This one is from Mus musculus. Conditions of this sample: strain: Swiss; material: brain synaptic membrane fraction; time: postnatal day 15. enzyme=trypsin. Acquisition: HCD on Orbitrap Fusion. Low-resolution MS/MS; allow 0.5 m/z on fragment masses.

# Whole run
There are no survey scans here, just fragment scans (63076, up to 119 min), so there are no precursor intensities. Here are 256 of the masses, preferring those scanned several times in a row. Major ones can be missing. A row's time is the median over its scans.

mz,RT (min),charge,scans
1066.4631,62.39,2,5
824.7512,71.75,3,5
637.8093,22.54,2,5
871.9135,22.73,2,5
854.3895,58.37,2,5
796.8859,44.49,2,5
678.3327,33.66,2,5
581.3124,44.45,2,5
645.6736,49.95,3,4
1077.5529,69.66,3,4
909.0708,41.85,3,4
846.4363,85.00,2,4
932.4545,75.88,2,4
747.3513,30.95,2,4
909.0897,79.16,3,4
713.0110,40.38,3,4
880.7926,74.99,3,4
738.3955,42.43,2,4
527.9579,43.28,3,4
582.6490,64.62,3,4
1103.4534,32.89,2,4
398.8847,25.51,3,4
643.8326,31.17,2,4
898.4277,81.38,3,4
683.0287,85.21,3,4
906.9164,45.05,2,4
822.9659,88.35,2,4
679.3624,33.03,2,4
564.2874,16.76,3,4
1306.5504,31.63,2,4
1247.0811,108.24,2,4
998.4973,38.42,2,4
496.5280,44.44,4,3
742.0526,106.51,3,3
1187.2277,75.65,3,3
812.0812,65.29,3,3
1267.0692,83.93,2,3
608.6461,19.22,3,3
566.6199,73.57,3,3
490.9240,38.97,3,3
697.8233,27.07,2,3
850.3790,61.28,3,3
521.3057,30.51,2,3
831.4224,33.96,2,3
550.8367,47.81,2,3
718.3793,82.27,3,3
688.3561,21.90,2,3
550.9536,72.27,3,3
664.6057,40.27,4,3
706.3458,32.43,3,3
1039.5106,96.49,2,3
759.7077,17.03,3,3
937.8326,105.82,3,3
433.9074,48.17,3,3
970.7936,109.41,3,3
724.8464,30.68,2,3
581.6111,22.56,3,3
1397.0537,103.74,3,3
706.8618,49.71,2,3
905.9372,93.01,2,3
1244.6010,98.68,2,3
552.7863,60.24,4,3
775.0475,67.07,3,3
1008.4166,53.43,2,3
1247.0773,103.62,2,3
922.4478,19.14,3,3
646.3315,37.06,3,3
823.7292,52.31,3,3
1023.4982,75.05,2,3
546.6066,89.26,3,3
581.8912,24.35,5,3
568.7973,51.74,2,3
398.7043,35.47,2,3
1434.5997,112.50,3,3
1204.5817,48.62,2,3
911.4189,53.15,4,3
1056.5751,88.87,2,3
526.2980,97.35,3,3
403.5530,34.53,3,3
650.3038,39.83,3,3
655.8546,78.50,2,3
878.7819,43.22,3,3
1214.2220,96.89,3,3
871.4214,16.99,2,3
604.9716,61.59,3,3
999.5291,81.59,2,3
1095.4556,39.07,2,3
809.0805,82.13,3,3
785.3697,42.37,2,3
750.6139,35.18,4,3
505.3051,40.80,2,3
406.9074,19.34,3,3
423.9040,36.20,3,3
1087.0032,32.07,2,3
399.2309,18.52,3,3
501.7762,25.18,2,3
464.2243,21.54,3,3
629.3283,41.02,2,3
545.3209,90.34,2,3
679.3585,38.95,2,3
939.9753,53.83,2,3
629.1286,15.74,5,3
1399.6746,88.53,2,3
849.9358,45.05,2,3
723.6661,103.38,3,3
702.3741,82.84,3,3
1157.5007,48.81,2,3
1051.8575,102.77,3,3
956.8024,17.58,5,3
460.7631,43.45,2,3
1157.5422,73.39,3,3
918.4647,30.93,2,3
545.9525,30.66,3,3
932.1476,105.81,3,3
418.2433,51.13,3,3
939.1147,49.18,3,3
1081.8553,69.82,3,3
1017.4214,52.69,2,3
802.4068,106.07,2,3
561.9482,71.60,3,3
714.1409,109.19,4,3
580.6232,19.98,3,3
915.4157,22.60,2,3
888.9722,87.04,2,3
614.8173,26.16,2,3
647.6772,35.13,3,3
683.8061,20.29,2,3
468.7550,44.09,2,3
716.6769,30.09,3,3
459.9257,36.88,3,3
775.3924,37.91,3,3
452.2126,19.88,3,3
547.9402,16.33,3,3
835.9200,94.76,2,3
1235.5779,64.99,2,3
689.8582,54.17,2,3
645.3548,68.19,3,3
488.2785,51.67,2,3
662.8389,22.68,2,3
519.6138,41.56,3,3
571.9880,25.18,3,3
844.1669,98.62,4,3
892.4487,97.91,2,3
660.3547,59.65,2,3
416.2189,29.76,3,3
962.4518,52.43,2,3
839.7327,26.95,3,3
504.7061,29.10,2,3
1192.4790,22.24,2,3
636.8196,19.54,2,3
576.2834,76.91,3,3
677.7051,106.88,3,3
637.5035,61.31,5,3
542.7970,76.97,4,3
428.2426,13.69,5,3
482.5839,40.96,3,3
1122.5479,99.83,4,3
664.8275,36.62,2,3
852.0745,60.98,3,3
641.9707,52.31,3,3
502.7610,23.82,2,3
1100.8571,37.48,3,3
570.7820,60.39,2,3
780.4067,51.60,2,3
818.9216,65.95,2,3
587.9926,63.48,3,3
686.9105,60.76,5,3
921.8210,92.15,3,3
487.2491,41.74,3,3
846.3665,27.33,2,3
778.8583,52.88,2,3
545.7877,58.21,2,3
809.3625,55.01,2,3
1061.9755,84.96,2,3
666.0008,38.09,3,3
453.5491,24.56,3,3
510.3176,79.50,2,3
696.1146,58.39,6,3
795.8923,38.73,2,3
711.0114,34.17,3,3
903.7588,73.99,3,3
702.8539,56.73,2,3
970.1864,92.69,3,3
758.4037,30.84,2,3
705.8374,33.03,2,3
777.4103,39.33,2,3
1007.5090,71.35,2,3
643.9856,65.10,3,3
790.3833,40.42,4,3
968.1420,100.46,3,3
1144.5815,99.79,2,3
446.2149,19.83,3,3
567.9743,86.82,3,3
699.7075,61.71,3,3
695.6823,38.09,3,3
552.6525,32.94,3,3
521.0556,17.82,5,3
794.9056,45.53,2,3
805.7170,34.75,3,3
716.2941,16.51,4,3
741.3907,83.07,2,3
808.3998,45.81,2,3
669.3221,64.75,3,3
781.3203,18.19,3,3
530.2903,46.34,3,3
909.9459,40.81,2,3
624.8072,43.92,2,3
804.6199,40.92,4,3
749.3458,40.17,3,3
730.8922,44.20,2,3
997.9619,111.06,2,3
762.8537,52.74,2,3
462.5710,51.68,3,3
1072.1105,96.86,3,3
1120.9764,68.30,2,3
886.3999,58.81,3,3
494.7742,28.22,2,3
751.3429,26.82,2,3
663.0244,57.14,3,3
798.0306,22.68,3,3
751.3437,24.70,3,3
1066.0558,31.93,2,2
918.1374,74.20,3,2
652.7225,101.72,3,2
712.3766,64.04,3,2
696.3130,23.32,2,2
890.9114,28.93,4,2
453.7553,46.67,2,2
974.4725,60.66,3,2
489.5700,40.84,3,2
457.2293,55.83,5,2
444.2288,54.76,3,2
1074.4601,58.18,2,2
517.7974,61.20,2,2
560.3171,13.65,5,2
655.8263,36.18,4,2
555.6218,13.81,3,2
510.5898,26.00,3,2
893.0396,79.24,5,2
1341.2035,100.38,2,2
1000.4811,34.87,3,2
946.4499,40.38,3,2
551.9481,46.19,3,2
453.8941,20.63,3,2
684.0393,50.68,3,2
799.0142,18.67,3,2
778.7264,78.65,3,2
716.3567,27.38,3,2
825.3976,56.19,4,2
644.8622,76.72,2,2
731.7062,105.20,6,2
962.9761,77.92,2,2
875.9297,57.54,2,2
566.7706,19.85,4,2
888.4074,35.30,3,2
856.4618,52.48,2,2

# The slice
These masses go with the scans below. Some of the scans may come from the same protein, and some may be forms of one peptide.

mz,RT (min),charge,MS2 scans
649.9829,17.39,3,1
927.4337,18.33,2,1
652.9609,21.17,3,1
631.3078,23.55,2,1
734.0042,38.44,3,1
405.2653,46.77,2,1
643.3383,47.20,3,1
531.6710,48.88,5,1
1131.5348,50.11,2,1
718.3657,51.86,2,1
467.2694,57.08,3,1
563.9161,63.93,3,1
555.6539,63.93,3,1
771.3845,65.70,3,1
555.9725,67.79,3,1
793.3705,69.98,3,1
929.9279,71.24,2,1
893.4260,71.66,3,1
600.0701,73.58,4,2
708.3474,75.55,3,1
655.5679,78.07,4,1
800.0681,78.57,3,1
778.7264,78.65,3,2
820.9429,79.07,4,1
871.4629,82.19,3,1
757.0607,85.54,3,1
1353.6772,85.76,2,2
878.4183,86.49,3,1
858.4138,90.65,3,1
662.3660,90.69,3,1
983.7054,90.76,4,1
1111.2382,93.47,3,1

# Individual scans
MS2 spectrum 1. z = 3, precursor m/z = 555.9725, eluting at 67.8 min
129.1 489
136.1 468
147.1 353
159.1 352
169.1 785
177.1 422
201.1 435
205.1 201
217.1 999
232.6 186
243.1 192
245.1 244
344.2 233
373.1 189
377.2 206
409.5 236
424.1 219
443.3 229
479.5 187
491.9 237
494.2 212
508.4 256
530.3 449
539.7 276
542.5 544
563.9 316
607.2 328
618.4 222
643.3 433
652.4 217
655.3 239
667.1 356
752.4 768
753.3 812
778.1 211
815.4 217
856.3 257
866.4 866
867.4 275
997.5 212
Assigned peaks: no ion series assigned
Match: no reliable match

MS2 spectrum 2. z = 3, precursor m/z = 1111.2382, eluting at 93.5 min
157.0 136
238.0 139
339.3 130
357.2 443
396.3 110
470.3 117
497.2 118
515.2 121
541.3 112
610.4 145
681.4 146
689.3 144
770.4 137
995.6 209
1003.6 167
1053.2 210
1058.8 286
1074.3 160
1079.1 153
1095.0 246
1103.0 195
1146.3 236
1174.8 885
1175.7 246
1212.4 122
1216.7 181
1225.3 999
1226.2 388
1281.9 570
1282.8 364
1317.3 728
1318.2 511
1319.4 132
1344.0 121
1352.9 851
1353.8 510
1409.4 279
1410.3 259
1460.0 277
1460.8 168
Assigned peaks:
238.0	b3-H2O+
339.3	y3-H2O+
357.2	y3+
470.3	y4+
497.2	b6-H2O+
515.2	b6+
770.4	b9+
995.6	y19++
1003.6	y10+
1058.8	y32+++
1074.3	y11+
1103.0	y21++
1146.3	y22++
1174.8	y23++
1225.3	y24++
1281.9	y25++
1317.3	y26++ or y13+
1352.9	y27++
1409.4	y28++
1460.0	y29++
Match: ASPSATLAALTGSTISNTLKEDQAANTSCGLPLK (prob. 90%)

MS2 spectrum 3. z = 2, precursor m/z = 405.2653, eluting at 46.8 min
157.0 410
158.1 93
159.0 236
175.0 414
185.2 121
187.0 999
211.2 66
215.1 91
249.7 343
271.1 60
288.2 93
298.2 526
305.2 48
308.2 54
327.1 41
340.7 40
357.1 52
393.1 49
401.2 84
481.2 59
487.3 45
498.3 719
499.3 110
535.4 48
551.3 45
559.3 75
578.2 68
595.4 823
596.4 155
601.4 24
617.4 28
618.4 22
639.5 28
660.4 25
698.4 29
Assigned peaks:
157.0	y1-H2O+
175.0	y1+
187.0	a2+
215.1	b2+
249.7	y4++
271.1	y2-NH3+
288.2	y2+
298.2	y5++
401.2	y3+
481.2	y4-NH3+
498.3	y4+
499.3	y4+ isotope
578.2	y5-NH3+
595.4	y5+
596.4	y5+ isotope
617.4	b6-H2O+
Match: TIPPLLR (prob. 99%)

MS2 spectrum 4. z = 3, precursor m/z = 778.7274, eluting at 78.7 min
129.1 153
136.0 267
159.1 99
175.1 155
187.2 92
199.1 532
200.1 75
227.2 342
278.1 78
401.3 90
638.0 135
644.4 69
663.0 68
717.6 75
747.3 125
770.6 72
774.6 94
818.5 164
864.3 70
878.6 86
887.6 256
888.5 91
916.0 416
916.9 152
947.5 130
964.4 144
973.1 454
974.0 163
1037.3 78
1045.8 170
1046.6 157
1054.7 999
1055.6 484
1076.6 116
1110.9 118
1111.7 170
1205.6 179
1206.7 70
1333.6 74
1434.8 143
Assigned peaks:
136.0	imm. Y
175.1	y1+
199.1	a2+
227.2	b2+
401.3	y3+
644.4	y5+
717.6	y12++
747.3	y6+
770.6	b7-NH3+
774.6	y13++
818.5	y7+
878.6	y15-H2O++
887.6	y15++
916.0	y16++
947.5	y8+
973.1	y17++
1054.7	y18++
1076.6	y9+
1110.9	y19++
1205.6	y10+
1206.7	y10+ isotope
1333.6	y11+
1434.8	y12+
Match: ILYNGPEITKEEEACQDLLR (prob. 99%)

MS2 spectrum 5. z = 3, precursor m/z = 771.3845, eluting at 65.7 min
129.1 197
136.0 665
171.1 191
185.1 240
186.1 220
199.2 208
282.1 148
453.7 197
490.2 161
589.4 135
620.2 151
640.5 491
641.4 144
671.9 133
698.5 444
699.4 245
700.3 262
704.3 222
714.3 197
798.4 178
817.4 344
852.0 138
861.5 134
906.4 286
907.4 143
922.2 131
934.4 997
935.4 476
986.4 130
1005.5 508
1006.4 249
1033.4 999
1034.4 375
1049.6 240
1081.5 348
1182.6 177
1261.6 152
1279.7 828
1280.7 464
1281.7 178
Assigned peaks:
129.1	a1+ or y1-H2O+
136.0	imm. Y
490.2	y4+
589.4	y5+
640.5	y11++
704.3	y6+
714.3	b6+
817.4	y7+
906.4	a8+
934.4	b8+
935.4	b8+ isotope
1005.5	a9+ or y18-H2O++
1033.4	b9+
1034.4	b9+ isotope
1081.5	y9+
1182.6	y10+
1279.7	y11+
1280.7	y11+ isotope
Match: RQNGEEGYVPTTYIDVTLEK (prob. 90%)

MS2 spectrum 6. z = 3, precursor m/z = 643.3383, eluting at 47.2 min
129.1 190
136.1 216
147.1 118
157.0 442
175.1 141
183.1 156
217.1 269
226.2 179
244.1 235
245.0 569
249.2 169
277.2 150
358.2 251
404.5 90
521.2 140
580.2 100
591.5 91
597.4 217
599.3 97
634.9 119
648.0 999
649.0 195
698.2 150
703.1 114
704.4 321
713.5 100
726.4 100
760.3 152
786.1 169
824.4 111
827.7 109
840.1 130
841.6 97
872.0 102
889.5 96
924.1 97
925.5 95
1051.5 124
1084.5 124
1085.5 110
Assigned peaks:
129.1	y1-H2O+
136.1	imm. Y
147.1	y1+
217.1	a2+
226.2	y2-H2O+
244.1	y2+
245.0	b2+
358.2	b3+
521.2	b4+
597.4	y5+
599.3	y10++
648.0	y11++
704.4	y12++
786.1	y13++
824.4	y7-NH3+
1084.5	y9+
Match: DEIYIPLQDEDPKKPK (prob. 99%)

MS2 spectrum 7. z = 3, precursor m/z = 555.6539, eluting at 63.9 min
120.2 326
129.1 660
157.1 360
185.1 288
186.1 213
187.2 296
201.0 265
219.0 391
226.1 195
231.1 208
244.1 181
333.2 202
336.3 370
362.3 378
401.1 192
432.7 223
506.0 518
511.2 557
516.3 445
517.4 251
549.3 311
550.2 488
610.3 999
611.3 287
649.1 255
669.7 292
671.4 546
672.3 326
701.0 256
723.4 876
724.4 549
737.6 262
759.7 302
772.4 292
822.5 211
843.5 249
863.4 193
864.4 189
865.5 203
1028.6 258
Assigned peaks:
129.1	a1+ or y1-H2O+
226.1	a2+
333.2	y2+
336.3	y6++
362.3	b7++
511.2	b5+
610.3	b6+ or b13++
671.4	y6+
723.4	b7+
759.7	b15++
772.4	y7+
822.5	b8+
843.5	y8+
Match: RPAADVLVATPGALWK (prob. 99%)

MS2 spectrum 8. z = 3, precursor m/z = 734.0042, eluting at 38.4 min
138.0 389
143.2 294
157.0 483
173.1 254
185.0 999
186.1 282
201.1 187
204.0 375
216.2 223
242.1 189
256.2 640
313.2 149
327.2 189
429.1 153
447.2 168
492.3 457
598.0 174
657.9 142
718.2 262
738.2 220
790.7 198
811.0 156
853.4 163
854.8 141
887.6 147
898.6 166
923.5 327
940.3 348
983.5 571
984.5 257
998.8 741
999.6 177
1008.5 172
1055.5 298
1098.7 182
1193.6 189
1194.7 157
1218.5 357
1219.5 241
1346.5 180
Assigned peaks:
157.0	a2+
185.0	b2+
256.2	b3+
327.2	a4+
429.1	y3-H2O+
447.2	y3+
738.2	y6+
853.4	y7+
923.5	y16++
940.3	y8+
1008.5	y18++
1055.5	y9+
1218.5	y10+
1219.5	y10+ isotope
1346.5	y11+
Match: IAAVATAQQQYDSDTSCHYK (prob. 99%)

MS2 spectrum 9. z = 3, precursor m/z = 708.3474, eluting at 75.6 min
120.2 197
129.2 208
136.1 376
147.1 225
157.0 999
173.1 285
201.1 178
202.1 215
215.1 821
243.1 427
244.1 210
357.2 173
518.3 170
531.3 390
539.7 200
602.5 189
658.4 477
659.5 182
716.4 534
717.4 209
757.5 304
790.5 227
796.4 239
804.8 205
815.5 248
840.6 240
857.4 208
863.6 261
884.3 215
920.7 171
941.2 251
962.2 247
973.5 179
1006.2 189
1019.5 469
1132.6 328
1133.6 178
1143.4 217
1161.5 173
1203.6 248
Assigned peaks:
120.2	imm. F
136.1	imm. Y
147.1	y1+
215.1	a2+
243.1	b2+
357.2	b3+
602.5	y11++
658.4	y6+
659.5	y6+ isotope
757.5	y7+
796.4	y14-NH3++ or y14-H2O++
804.8	y14++
840.6	y15++
884.3	y16++
941.2	y17++
1019.5	y9+
1132.6	y10+
1133.6	y10+ isotope
1203.6	y11+
Match: IENSAEEFALYVVHTSGEK (prob. 99%)

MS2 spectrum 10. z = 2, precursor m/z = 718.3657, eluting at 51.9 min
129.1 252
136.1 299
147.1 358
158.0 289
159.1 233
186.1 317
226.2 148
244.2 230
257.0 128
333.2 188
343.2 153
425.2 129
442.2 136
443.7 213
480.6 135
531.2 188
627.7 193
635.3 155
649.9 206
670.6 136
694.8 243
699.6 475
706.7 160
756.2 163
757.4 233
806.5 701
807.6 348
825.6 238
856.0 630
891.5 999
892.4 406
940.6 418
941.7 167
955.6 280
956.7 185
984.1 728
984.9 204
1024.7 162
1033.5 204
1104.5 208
Assigned peaks:
129.1	y1-H2O+
147.1	y1+
244.2	y2-H2O+
531.2	b5+
1033.5	y10+
1104.5	y11+
Match: M[Oxidation]ALAKAPSVASMDK (prob. 55%) / other (prob. 45%)

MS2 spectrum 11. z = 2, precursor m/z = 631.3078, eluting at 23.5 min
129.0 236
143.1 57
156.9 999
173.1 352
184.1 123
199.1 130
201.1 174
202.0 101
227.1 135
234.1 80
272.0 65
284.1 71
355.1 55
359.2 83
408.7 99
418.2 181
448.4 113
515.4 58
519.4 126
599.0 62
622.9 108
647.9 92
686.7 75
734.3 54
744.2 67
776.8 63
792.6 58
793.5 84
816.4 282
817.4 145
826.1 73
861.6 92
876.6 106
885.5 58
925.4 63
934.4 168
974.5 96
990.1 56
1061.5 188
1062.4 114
Assigned peaks:
129.0	y1-H2O+
173.1	a2+
201.1	b2+
408.7	y8++
418.2	y4+
515.4	a6+
519.4	y5+
816.4	y8+
817.4	y8+ isotope
974.5	y10+
1061.5	y11+
1062.4	y11+ isotope
Match: SISGTPAETPACK (prob. 99%)

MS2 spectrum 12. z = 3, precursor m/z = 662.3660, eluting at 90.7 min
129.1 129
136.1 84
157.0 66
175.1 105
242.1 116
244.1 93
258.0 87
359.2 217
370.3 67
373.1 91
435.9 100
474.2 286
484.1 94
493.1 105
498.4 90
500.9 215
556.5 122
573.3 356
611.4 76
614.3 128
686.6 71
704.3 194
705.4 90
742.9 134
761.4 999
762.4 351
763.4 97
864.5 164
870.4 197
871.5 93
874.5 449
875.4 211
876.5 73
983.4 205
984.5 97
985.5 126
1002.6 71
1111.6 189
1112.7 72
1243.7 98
Assigned peaks:
157.0	y1-H2O+
175.1	y1+
258.0	b3+
359.2	y3+
373.1	b4+
435.9	b9++
474.2	y4+
484.1	b5-NH3+
556.5	b11++
573.3	y5+
614.3	b6+
686.6	y13++
704.3	y6+
705.4	y6+ isotope
742.9	y14++
761.4	y7+
762.4	y7+ isotope
864.5	y16++
870.4	b9+ or b17++
874.5	y8+
875.4	y8+ isotope
983.4	b10+
984.5	b10+ isotope
1002.6	y9+
1111.6	b11+
1112.7	b11+ isotope
1243.7	y12+
Match: SGLDQIKGALQLGMVDIAR (prob. 99%)

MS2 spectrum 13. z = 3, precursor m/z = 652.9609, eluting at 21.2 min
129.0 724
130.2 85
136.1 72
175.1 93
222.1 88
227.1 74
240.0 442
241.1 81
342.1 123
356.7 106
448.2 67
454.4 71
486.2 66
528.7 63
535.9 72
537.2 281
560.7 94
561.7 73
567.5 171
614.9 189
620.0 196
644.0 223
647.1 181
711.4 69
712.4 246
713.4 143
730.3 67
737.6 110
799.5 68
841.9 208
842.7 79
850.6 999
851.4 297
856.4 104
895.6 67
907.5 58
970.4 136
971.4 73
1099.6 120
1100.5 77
Assigned peaks:
136.1	imm. Y
175.1	y1+
240.0	b2-H2O+
356.7	y5++ or b6-H2O++
567.5	y14+++
647.1	precursor-H2O+++
712.4	y5+
713.4	y5+ isotope
730.3	b6+
737.6	y12++
799.5	y6+
841.9	y14-NH3++ or y14-H2O++
850.6	y14++
856.4	y7+
970.4	y8+
971.4	y8+ isotope
1099.6	y9+
1100.5	y9+ isotope
Match: EKPEDMKENGSPYNYR (prob. 99%)

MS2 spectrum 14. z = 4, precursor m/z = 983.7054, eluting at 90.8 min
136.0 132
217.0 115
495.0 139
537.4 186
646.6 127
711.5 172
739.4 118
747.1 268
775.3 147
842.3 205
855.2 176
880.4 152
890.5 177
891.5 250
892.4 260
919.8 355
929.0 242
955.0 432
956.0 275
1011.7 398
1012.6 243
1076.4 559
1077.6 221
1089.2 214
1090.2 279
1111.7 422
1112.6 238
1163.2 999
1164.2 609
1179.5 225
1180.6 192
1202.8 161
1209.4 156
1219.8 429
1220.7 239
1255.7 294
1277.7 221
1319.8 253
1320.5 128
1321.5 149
Assigned peaks:
537.4	y10++
711.5	b12++
747.1	b13++
855.2	b15++
890.5	b16++
955.0	b17++
1011.7	b18++
1179.5	b10+
1180.6	b10+ isotope
1219.8	y34+++
1320.5	y25++
Match: KFESINDESELEALCAEIASQHLATESPEGPKPCCR (prob. 90%)

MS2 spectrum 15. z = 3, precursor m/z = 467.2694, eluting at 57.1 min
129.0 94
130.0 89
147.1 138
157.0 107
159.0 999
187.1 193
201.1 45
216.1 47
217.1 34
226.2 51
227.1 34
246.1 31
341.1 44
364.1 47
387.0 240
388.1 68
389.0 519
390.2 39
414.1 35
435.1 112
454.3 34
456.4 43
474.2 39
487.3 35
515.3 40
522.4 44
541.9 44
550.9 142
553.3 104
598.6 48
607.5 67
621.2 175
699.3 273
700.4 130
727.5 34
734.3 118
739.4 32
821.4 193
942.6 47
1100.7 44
Assigned peaks:
129.0	y1-H2O+
147.1	y1+
159.0	imm. W
187.1	b2+
246.1	y2+
456.4	y4-H2O+
474.2	y4+
515.3	b6+
522.4	y9++
541.9	y10-H2O++
550.9	y10++
607.5	y11++
699.3	y6+
700.4	y6+ isotope
942.6	y8+
1100.7	y10+
Match: SVLGTGWPKDLVK (prob. 99%)

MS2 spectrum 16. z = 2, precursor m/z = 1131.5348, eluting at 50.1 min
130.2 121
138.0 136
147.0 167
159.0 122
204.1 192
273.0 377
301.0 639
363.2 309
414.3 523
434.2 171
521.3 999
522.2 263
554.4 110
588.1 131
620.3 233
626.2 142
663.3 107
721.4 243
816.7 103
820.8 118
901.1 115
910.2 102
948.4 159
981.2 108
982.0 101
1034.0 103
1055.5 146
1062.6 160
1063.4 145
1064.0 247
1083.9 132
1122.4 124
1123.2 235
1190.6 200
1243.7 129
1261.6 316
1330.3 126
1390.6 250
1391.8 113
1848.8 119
Assigned peaks:
130.2	y1-NH3+
147.0	y1+
159.0	imm. W
273.0	a2+
301.0	b2+
363.2	y3+
414.3	b3+
434.2	y4+
521.3	y5+
522.2	y5+ isotope
620.3	y6+
721.4	y7+
816.7	y15++
948.4	y9+
1055.5	b9-NH3+
1062.6	y10+
1122.4	precursor-H2O++
1190.6	y11+
1243.7	y12-H2O+
1261.6	y12+
1390.6	y13+
1391.8	y13+ isotope
1848.8	y17+
Match: NWISENQEAQNQVTVSASEK (prob. 99%)

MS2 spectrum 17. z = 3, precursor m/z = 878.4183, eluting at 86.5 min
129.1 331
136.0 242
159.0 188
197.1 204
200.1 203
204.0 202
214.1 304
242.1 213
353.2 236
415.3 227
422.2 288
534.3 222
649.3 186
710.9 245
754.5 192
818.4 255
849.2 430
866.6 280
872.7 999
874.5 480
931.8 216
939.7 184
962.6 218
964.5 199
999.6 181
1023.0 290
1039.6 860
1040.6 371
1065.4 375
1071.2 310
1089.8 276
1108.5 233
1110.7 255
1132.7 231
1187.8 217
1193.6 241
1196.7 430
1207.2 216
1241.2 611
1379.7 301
Assigned peaks:
129.1	y1-H2O+
159.0	imm. W
204.0	y2+
214.1	a2+
242.1	b2+
353.2	b3-NH3+
534.3	y5+
649.3	y6+
754.5	y13++
818.4	y14++
849.2	y8+
872.7	precursor-H2O+++
939.7	y16++
1039.6	y18++
1065.4	y10+
1108.5	b10-H2O+
1132.7	y20++
1187.8	y21-H2O++
1193.6	y11+
1196.7	y21++
1379.7	y12+
Match: QLQSVAELEQKWQSEAEDAMQGK (prob. 99%)

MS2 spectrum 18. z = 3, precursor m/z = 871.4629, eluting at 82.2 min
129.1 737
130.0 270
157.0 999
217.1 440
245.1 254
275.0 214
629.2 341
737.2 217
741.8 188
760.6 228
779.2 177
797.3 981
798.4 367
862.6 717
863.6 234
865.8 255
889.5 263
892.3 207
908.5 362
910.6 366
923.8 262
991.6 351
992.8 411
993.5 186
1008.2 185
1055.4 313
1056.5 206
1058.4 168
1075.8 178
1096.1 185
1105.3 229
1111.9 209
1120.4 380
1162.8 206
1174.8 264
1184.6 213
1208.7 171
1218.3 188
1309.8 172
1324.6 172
Assigned peaks:
129.1	y1-H2O+
217.1	a2+
245.1	b2+
275.0	y3+
629.2	y6+
760.6	b6+
797.3	y8+
798.4	y8+ isotope
862.6	y17++
865.8	precursor-H2O+++
889.5	b7+
908.5	b16++
910.6	y9+
991.6	y19++
992.8	b18++
1055.4	y20++
1120.4	y21++
1184.6	y22++
1208.7	y12+
1309.8	y13+
Match: MLEEKEEPGFLTGLKIPAPWAAGK (prob. 99%)

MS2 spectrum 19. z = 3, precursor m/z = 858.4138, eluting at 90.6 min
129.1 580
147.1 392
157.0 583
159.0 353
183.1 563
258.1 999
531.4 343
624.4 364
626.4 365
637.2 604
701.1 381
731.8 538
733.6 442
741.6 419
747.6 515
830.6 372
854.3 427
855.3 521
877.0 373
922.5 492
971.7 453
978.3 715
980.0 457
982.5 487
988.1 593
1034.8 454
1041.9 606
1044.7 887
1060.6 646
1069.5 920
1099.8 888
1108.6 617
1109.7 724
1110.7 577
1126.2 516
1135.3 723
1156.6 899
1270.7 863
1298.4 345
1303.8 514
Assigned peaks:
129.1	y1-H2O+
147.1	y1+
258.1	b3+
624.4	y6+
854.3	y8+
922.5	y17++
982.5	y9+
988.1	y18++
1044.7	y19++
1069.5	y10+
1108.6	y20++
1156.6	y11+
1303.8	b12+
Match: SGLVQLMDRLCSLSSQTESSSSEK isolated at M+1 (prob. 99%)

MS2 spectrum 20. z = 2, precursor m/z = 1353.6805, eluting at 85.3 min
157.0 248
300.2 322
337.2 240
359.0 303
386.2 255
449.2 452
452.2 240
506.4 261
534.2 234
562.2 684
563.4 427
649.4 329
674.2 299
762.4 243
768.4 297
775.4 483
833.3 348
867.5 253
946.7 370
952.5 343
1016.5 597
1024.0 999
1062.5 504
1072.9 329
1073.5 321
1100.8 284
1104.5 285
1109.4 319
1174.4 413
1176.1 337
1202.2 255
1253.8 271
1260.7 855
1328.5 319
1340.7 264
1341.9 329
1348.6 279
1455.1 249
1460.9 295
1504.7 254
Assigned peaks:
157.0	a2+
300.2	b3+
534.2	a5+
562.2	b5+
563.4	y5+
674.2	y13++
775.4	y7+
946.7	y18++
1062.5	y10+
1260.7	y12+
1460.9	y14+
Match: LADYVVPGCQTVLSPTASEPDTTLTK (prob. 90%)

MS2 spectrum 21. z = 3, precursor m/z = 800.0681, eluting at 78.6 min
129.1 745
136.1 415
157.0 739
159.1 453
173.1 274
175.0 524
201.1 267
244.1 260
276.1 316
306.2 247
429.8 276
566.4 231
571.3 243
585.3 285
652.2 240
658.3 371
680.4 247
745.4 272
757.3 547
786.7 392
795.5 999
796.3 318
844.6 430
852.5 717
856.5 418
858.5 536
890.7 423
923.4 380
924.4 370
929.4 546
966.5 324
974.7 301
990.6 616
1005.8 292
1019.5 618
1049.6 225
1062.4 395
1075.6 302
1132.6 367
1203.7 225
Relative to scan 9, the neutral mass is about 275.16 Da heavier. Shared peaks include that scan's y6+, y7+, y9+, y10+ and y11+.
Assigned peaks:
129.1	y1-H2O+
136.1	imm. Y
276.1	y2+ or b2+
658.3	y6+
757.3	y7+
856.5	y8+
1005.8	y18++
1019.5	y9+
1062.4	y19++ or b19++
1132.6	y10+
1203.7	y11+
Match: FKIENSAEEFALYVVHTSGEK (prob. 90%)

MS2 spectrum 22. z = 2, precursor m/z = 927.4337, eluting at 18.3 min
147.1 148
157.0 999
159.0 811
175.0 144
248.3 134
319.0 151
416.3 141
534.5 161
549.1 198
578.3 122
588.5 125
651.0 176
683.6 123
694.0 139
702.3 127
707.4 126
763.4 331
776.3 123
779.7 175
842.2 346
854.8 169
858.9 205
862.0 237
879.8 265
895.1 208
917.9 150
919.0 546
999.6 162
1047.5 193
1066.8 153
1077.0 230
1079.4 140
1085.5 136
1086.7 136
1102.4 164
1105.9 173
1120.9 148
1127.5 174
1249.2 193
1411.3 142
Assigned peaks:
147.1	y1+
248.3	y2+
319.0	y3+
416.3	y4-NH3+
534.5	y5+
578.3	b5+
707.4	b6+
763.4	y7+
Match: AQQSYERLDNDTNATK (prob. 90%)

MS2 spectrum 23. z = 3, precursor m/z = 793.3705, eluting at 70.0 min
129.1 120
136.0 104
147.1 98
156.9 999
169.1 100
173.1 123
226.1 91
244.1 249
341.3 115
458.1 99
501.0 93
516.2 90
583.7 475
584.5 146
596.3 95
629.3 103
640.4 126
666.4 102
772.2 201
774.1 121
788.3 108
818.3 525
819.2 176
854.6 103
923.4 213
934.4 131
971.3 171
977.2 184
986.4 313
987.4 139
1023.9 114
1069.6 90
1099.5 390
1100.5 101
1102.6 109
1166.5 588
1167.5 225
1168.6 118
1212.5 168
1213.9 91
Assigned peaks:
129.1	y1-H2O+
136.0	imm. Y
147.1	y1+
226.1	y2-H2O+
244.1	y2+
458.1	b7++
583.7	y10++
640.4	y11++
666.4	y5+
818.3	b6+
819.2	b6+ isotope
986.4	b8+
987.4	b8+ isotope
1099.5	b9+
1100.5	b9+ isotope
1166.5	y10+
1167.5	y10+ isotope
1212.5	b10+
Match: [Acetyl]-MDYTHQPALIPCGQDKYMPK (prob. 99%)

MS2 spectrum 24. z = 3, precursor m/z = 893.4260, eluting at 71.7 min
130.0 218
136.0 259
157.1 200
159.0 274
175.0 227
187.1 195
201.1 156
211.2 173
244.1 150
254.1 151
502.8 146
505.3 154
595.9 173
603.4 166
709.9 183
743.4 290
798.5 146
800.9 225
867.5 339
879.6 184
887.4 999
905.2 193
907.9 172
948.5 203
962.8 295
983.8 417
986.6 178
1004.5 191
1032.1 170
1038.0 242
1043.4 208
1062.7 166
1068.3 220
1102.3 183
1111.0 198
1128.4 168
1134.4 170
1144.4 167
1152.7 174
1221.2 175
Assigned peaks:
136.0	imm. Y
157.1	y1-H2O+
159.0	imm. W
175.0	y1+
502.8	y8++
505.3	b4+
595.9	y10++
867.5	y7+
1004.5	y8+
1038.0	y18++
1144.4	b10+
Match: GRQYPWGVAEVENGEHCDFTILR isolated at M+2 (prob. 85%) / other (prob. 15%)

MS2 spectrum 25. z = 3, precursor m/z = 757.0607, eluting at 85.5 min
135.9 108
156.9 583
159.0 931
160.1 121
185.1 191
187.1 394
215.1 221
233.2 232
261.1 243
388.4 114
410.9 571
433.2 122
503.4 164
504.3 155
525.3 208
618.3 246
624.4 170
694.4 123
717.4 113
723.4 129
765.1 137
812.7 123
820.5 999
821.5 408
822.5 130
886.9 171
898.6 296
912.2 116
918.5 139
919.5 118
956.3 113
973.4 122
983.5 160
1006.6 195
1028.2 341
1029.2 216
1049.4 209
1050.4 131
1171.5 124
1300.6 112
Assigned peaks:
135.9	imm. Y
159.0	imm. W
187.1	a2+
215.1	b2+
388.4	y3+
410.9	y7++
525.3	y4+
624.4	y5+
717.4	b6+
723.4	y6+
820.5	y7+
821.5	y7+ isotope
1006.6	y8+
1028.2	y18++
Match: LTPYLEDVSGGMWPVVHIQK (prob. 90%)

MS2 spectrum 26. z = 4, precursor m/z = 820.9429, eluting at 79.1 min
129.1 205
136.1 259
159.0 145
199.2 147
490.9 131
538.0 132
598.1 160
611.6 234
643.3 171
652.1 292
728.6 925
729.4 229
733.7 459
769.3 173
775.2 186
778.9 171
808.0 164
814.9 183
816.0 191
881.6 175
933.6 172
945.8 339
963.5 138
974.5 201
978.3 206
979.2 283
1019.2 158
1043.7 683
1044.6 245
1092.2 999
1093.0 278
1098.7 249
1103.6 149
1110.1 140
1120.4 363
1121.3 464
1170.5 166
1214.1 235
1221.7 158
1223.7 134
Assigned peaks:
129.1	y1-H2O+
159.0	imm. W
643.3	b6+
728.6	y21+++
933.6	y9+
945.8	y18++
1043.7	y20++
1092.2	y21++
1098.7	b11+
1120.4	y22++
1170.5	y23++
1214.1	y24++
Match: WAQSGLIVSVGPPVESINPETVSGLSTGDKKK (prob. 90%)

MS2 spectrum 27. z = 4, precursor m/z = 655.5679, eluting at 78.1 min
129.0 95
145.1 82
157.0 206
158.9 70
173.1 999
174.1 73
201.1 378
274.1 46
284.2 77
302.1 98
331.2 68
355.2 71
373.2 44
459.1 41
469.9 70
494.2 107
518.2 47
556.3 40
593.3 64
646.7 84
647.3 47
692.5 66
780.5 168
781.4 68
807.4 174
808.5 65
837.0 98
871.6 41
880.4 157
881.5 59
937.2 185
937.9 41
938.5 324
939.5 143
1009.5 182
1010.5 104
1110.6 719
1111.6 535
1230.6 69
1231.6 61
Assigned peaks:
157.0	y1-H2O+ or y2++
173.1	b4++
274.1	b3+
459.1	y3+
780.5	y13++
837.0	y14++
880.4	y15++
937.2	y16++
1230.6	y9+
1231.6	y9+ isotope
Match: ASDADSTVLSIGGSKPEDMLWFHR (prob. 90%)

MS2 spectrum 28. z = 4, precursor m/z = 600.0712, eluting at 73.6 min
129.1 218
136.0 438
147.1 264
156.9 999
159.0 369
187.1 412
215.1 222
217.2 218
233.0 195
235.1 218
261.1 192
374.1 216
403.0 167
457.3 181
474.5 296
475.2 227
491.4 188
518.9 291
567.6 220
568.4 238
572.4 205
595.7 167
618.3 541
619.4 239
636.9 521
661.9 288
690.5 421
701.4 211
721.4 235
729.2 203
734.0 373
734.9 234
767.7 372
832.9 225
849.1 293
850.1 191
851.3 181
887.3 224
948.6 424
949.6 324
Assigned peaks:
129.1	y1-H2O+
136.0	imm. Y
147.1	y1+
159.0	imm. W
187.1	a2+
215.1	b2+
403.0	y3+
457.3	b4-H2O+
595.7	precursor-H2O++++
661.9	y11++
690.5	y12++
734.0	y13++
948.6	y8+
949.6	y8+ isotope
Match: LTPYLEDVSGGMWPVVHIQKK (prob. 99%)

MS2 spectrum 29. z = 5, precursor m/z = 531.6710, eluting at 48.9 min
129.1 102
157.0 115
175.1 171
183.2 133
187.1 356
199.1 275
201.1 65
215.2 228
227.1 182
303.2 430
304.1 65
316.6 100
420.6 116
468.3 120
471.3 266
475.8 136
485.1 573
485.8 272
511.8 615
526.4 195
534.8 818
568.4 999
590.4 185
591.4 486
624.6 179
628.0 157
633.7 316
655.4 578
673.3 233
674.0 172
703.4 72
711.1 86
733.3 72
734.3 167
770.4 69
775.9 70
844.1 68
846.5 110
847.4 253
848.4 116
Assigned peaks:
129.1	a1+
157.0	y1-H2O+
175.1	y1+
201.1	b3++
316.6	y5++
420.6	b7++
468.3	y8++
485.1	b8++
511.8	y9++
534.8	b9++
568.4	y10++
591.4	b10++
655.4	b11++
673.3	y12++
703.4	b6+
Match: REDQSSHEVLQPLLSSSEGRPFR (prob. 99%)

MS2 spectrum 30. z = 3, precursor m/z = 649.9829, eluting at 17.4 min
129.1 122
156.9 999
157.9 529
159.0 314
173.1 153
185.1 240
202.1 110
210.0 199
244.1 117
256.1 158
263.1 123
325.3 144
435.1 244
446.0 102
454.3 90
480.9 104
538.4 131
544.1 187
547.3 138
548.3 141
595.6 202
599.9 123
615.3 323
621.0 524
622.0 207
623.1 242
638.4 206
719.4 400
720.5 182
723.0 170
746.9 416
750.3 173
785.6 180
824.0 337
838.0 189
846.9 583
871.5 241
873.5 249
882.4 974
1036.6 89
Assigned peaks:
129.1	y1-H2O+
156.9	a2+
185.1	b2+
256.1	b3+
435.1	y5+
538.4	y11-H2O++
547.3	y11++
548.3	y6+
599.9	b11++
621.0	y18+++
746.9	y14++
750.3	y8+
838.0	y16-H2O++
846.9	y16++
882.4	y17++
Match: SPASIDRQNTQSDISGSGK (prob. 90%)

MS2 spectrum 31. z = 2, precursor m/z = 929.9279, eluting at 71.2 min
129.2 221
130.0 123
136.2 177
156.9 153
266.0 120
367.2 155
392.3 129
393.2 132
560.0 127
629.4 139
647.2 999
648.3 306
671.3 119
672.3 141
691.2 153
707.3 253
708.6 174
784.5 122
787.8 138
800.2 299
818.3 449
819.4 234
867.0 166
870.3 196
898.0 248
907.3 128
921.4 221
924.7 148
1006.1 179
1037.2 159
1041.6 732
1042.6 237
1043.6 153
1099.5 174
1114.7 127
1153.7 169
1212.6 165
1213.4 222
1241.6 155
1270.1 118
Relative to scan 23, this peptide measures about 519.25 Da lighter. Shared peaks include that scan's b6+, b9+ and b10+. Shifted by that mass: scan 23's y10+ to 647.2 (y6+ here).
Assigned peaks:
129.2	y1-H2O+
136.2	imm. Y
647.2	y6+
648.3	y6+ isotope
672.3	b5-H2O+
818.3	b6+
819.4	b6+ isotope
1041.6	y10+
1042.6	y10+ isotope
1099.5	b9+
1212.6	b10+
Match: [Acetyl]-MDYTHQPALIPCGQDK (prob. 90%)

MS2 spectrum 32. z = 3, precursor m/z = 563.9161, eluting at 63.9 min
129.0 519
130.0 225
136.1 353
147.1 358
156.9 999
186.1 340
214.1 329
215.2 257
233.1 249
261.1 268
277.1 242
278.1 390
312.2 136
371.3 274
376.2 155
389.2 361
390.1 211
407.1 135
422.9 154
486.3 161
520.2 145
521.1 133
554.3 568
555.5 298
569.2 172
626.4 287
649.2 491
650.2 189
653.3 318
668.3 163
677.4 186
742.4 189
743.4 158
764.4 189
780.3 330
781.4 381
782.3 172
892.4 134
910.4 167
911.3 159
Assigned peaks:
129.0	y1-H2O+
147.1	y1+
261.1	y2-NH3+ or b4++
278.1	y2+
389.2	b3+
407.1	y3+
520.2	b4+
554.3	y4+
569.2	b9++
649.2	b5+
650.2	b5+ isotope
653.3	y5+
780.3	b6+
781.4	y6+ or y12++
892.4	y7-H2O+ or b7-NH3+
910.4	y7+
Match: KMEMEMEQVFEMK (prob. 99%)

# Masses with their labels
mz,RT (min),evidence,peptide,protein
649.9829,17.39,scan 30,SPASIDRQNTQSDISGSGK,Sipa1l1
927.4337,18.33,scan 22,AQQSYERLDNDTNATK,Fnbp1l
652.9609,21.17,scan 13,EKPEDMKENGSPYNYR,Sipa1l1
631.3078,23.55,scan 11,SISGTPAETPACK,Hectd4
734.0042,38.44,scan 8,IAAVATAQQQYDSDTSCHYK,Hectd4
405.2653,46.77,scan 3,TIPPLLR,Ddx28
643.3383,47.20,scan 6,DEIYIPLQDEDPKKPK,Hectd4
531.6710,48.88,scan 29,REDQSSHEVLQPLLSSSEGRPFR,Hectd4
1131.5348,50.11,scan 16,NWISENQEAQNQVTVSASEK,Pex5l
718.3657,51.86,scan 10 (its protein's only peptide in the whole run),M[Oxidation]ALAKAPSVASMDK (uncertain),"Foxp3, if the peptide is right (rests on one peptide)"
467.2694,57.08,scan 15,SVLGTGWPKDLVK,Hectd4
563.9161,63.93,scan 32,KMEMEMEQVFEMK,Septin7
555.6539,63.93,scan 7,RPAADVLVATPGALWK,Ddx28
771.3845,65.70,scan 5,RQNGEEGYVPTTYIDVTLEK,Fnbp1l
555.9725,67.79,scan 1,unknown,-
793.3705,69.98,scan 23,[Acetyl]-MDYTHQPALIPCGQDKYMPK,Rassf2
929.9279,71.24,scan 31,[Acetyl]-MDYTHQPALIPCGQDK,Rassf2
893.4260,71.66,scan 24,GRQYPWGVAEVENGEHCDFTILR isolated at M+2,Septin7
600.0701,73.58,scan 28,LTPYLEDVSGGMWPVVHIQKK,Hectd4
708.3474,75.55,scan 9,IENSAEEFALYVVHTSGEK,Rassf2
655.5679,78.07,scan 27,ASDADSTVLSIGGSKPEDMLWFHR,Hectd4
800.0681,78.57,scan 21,FKIENSAEEFALYVVHTSGEK,Rassf2
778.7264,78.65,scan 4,ILYNGPEITKEEEACQDLLR,Hectd4
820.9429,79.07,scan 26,WAQSGLIVSVGPPVESINPETVSGLSTGDKKK,Hectd4
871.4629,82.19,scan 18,MLEEKEEPGFLTGLKIPAPWAAGK,Hectd4
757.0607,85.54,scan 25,LTPYLEDVSGGMWPVVHIQK,Hectd4
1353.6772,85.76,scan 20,LADYVVPGCQTVLSPTASEPDTTLTK,Hectd4
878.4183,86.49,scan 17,QLQSVAELEQKWQSEAEDAMQGK,Hectd4
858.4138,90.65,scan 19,SGLVQLMDRLCSLSSQTESSSSEK isolated at M+1,Hectd4
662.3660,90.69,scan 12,SGLDQIKGALQLGMVDIAR,Hectd4
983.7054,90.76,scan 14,KFESINDESELEALCAEIASQHLATESPEGPKPCCR,Hectd4
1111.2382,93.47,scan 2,ASPSATLAALTGSTISNTLKEDQAANTSCGLPLK,Hectd4

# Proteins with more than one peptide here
- Scans 2, 4, 6, 8, 11, 12, 14, 15, 17, 18, 19, 20, 25, 26, 27, 28 and 29: 17 peptides of HECT domain E3 ubiquitin protein ligase 4 (Hectd4, E9Q2E4). These scans cover residues 489-522, 1045-1068, 1138-1150, 1215-1234, 1380-1402, 1496-1508, 1712-1735, 1903-1928, 1959-1981, 2021-2052, 2524-2544, 2615-2634, 2700-2718, 3334-3357, 3431-3446 and 4176-4211 of its 4418 residues.
- Scans 3 and 7: 2 peptides of Probable ATP-dependent RNA helicase DDX28 (Ddx28, Q9CWT6). These scans cover residues 158-164 and 253-268 of its 540 residues.
- Scans 5 and 22: 2 peptides of Formin-binding protein 1-like (Fnbp1l, Q8K012). These scans cover residues 150-165 and 581-600 of its 605 residues.
- Scans 9, 21, 23 and 31: 4 peptides of Ras association domain-containing protein 2 (Rassf2, Q8BMS9). These scans cover residues 1-20 and 212-232 of its 326 residues.
- Scans 13 and 30: 2 peptides of Signal-induced proliferation-associated 1-like protein 1 (Sipa1l1, Q8C0T5). These scans cover residues 521-536 and 1181-1199 of its 1782 residues.
- Scans 24 and 32: 2 peptides of Septin-7 (Septin7, O55131). These scans cover residues 263-285 and 351-363 of its 436 residues.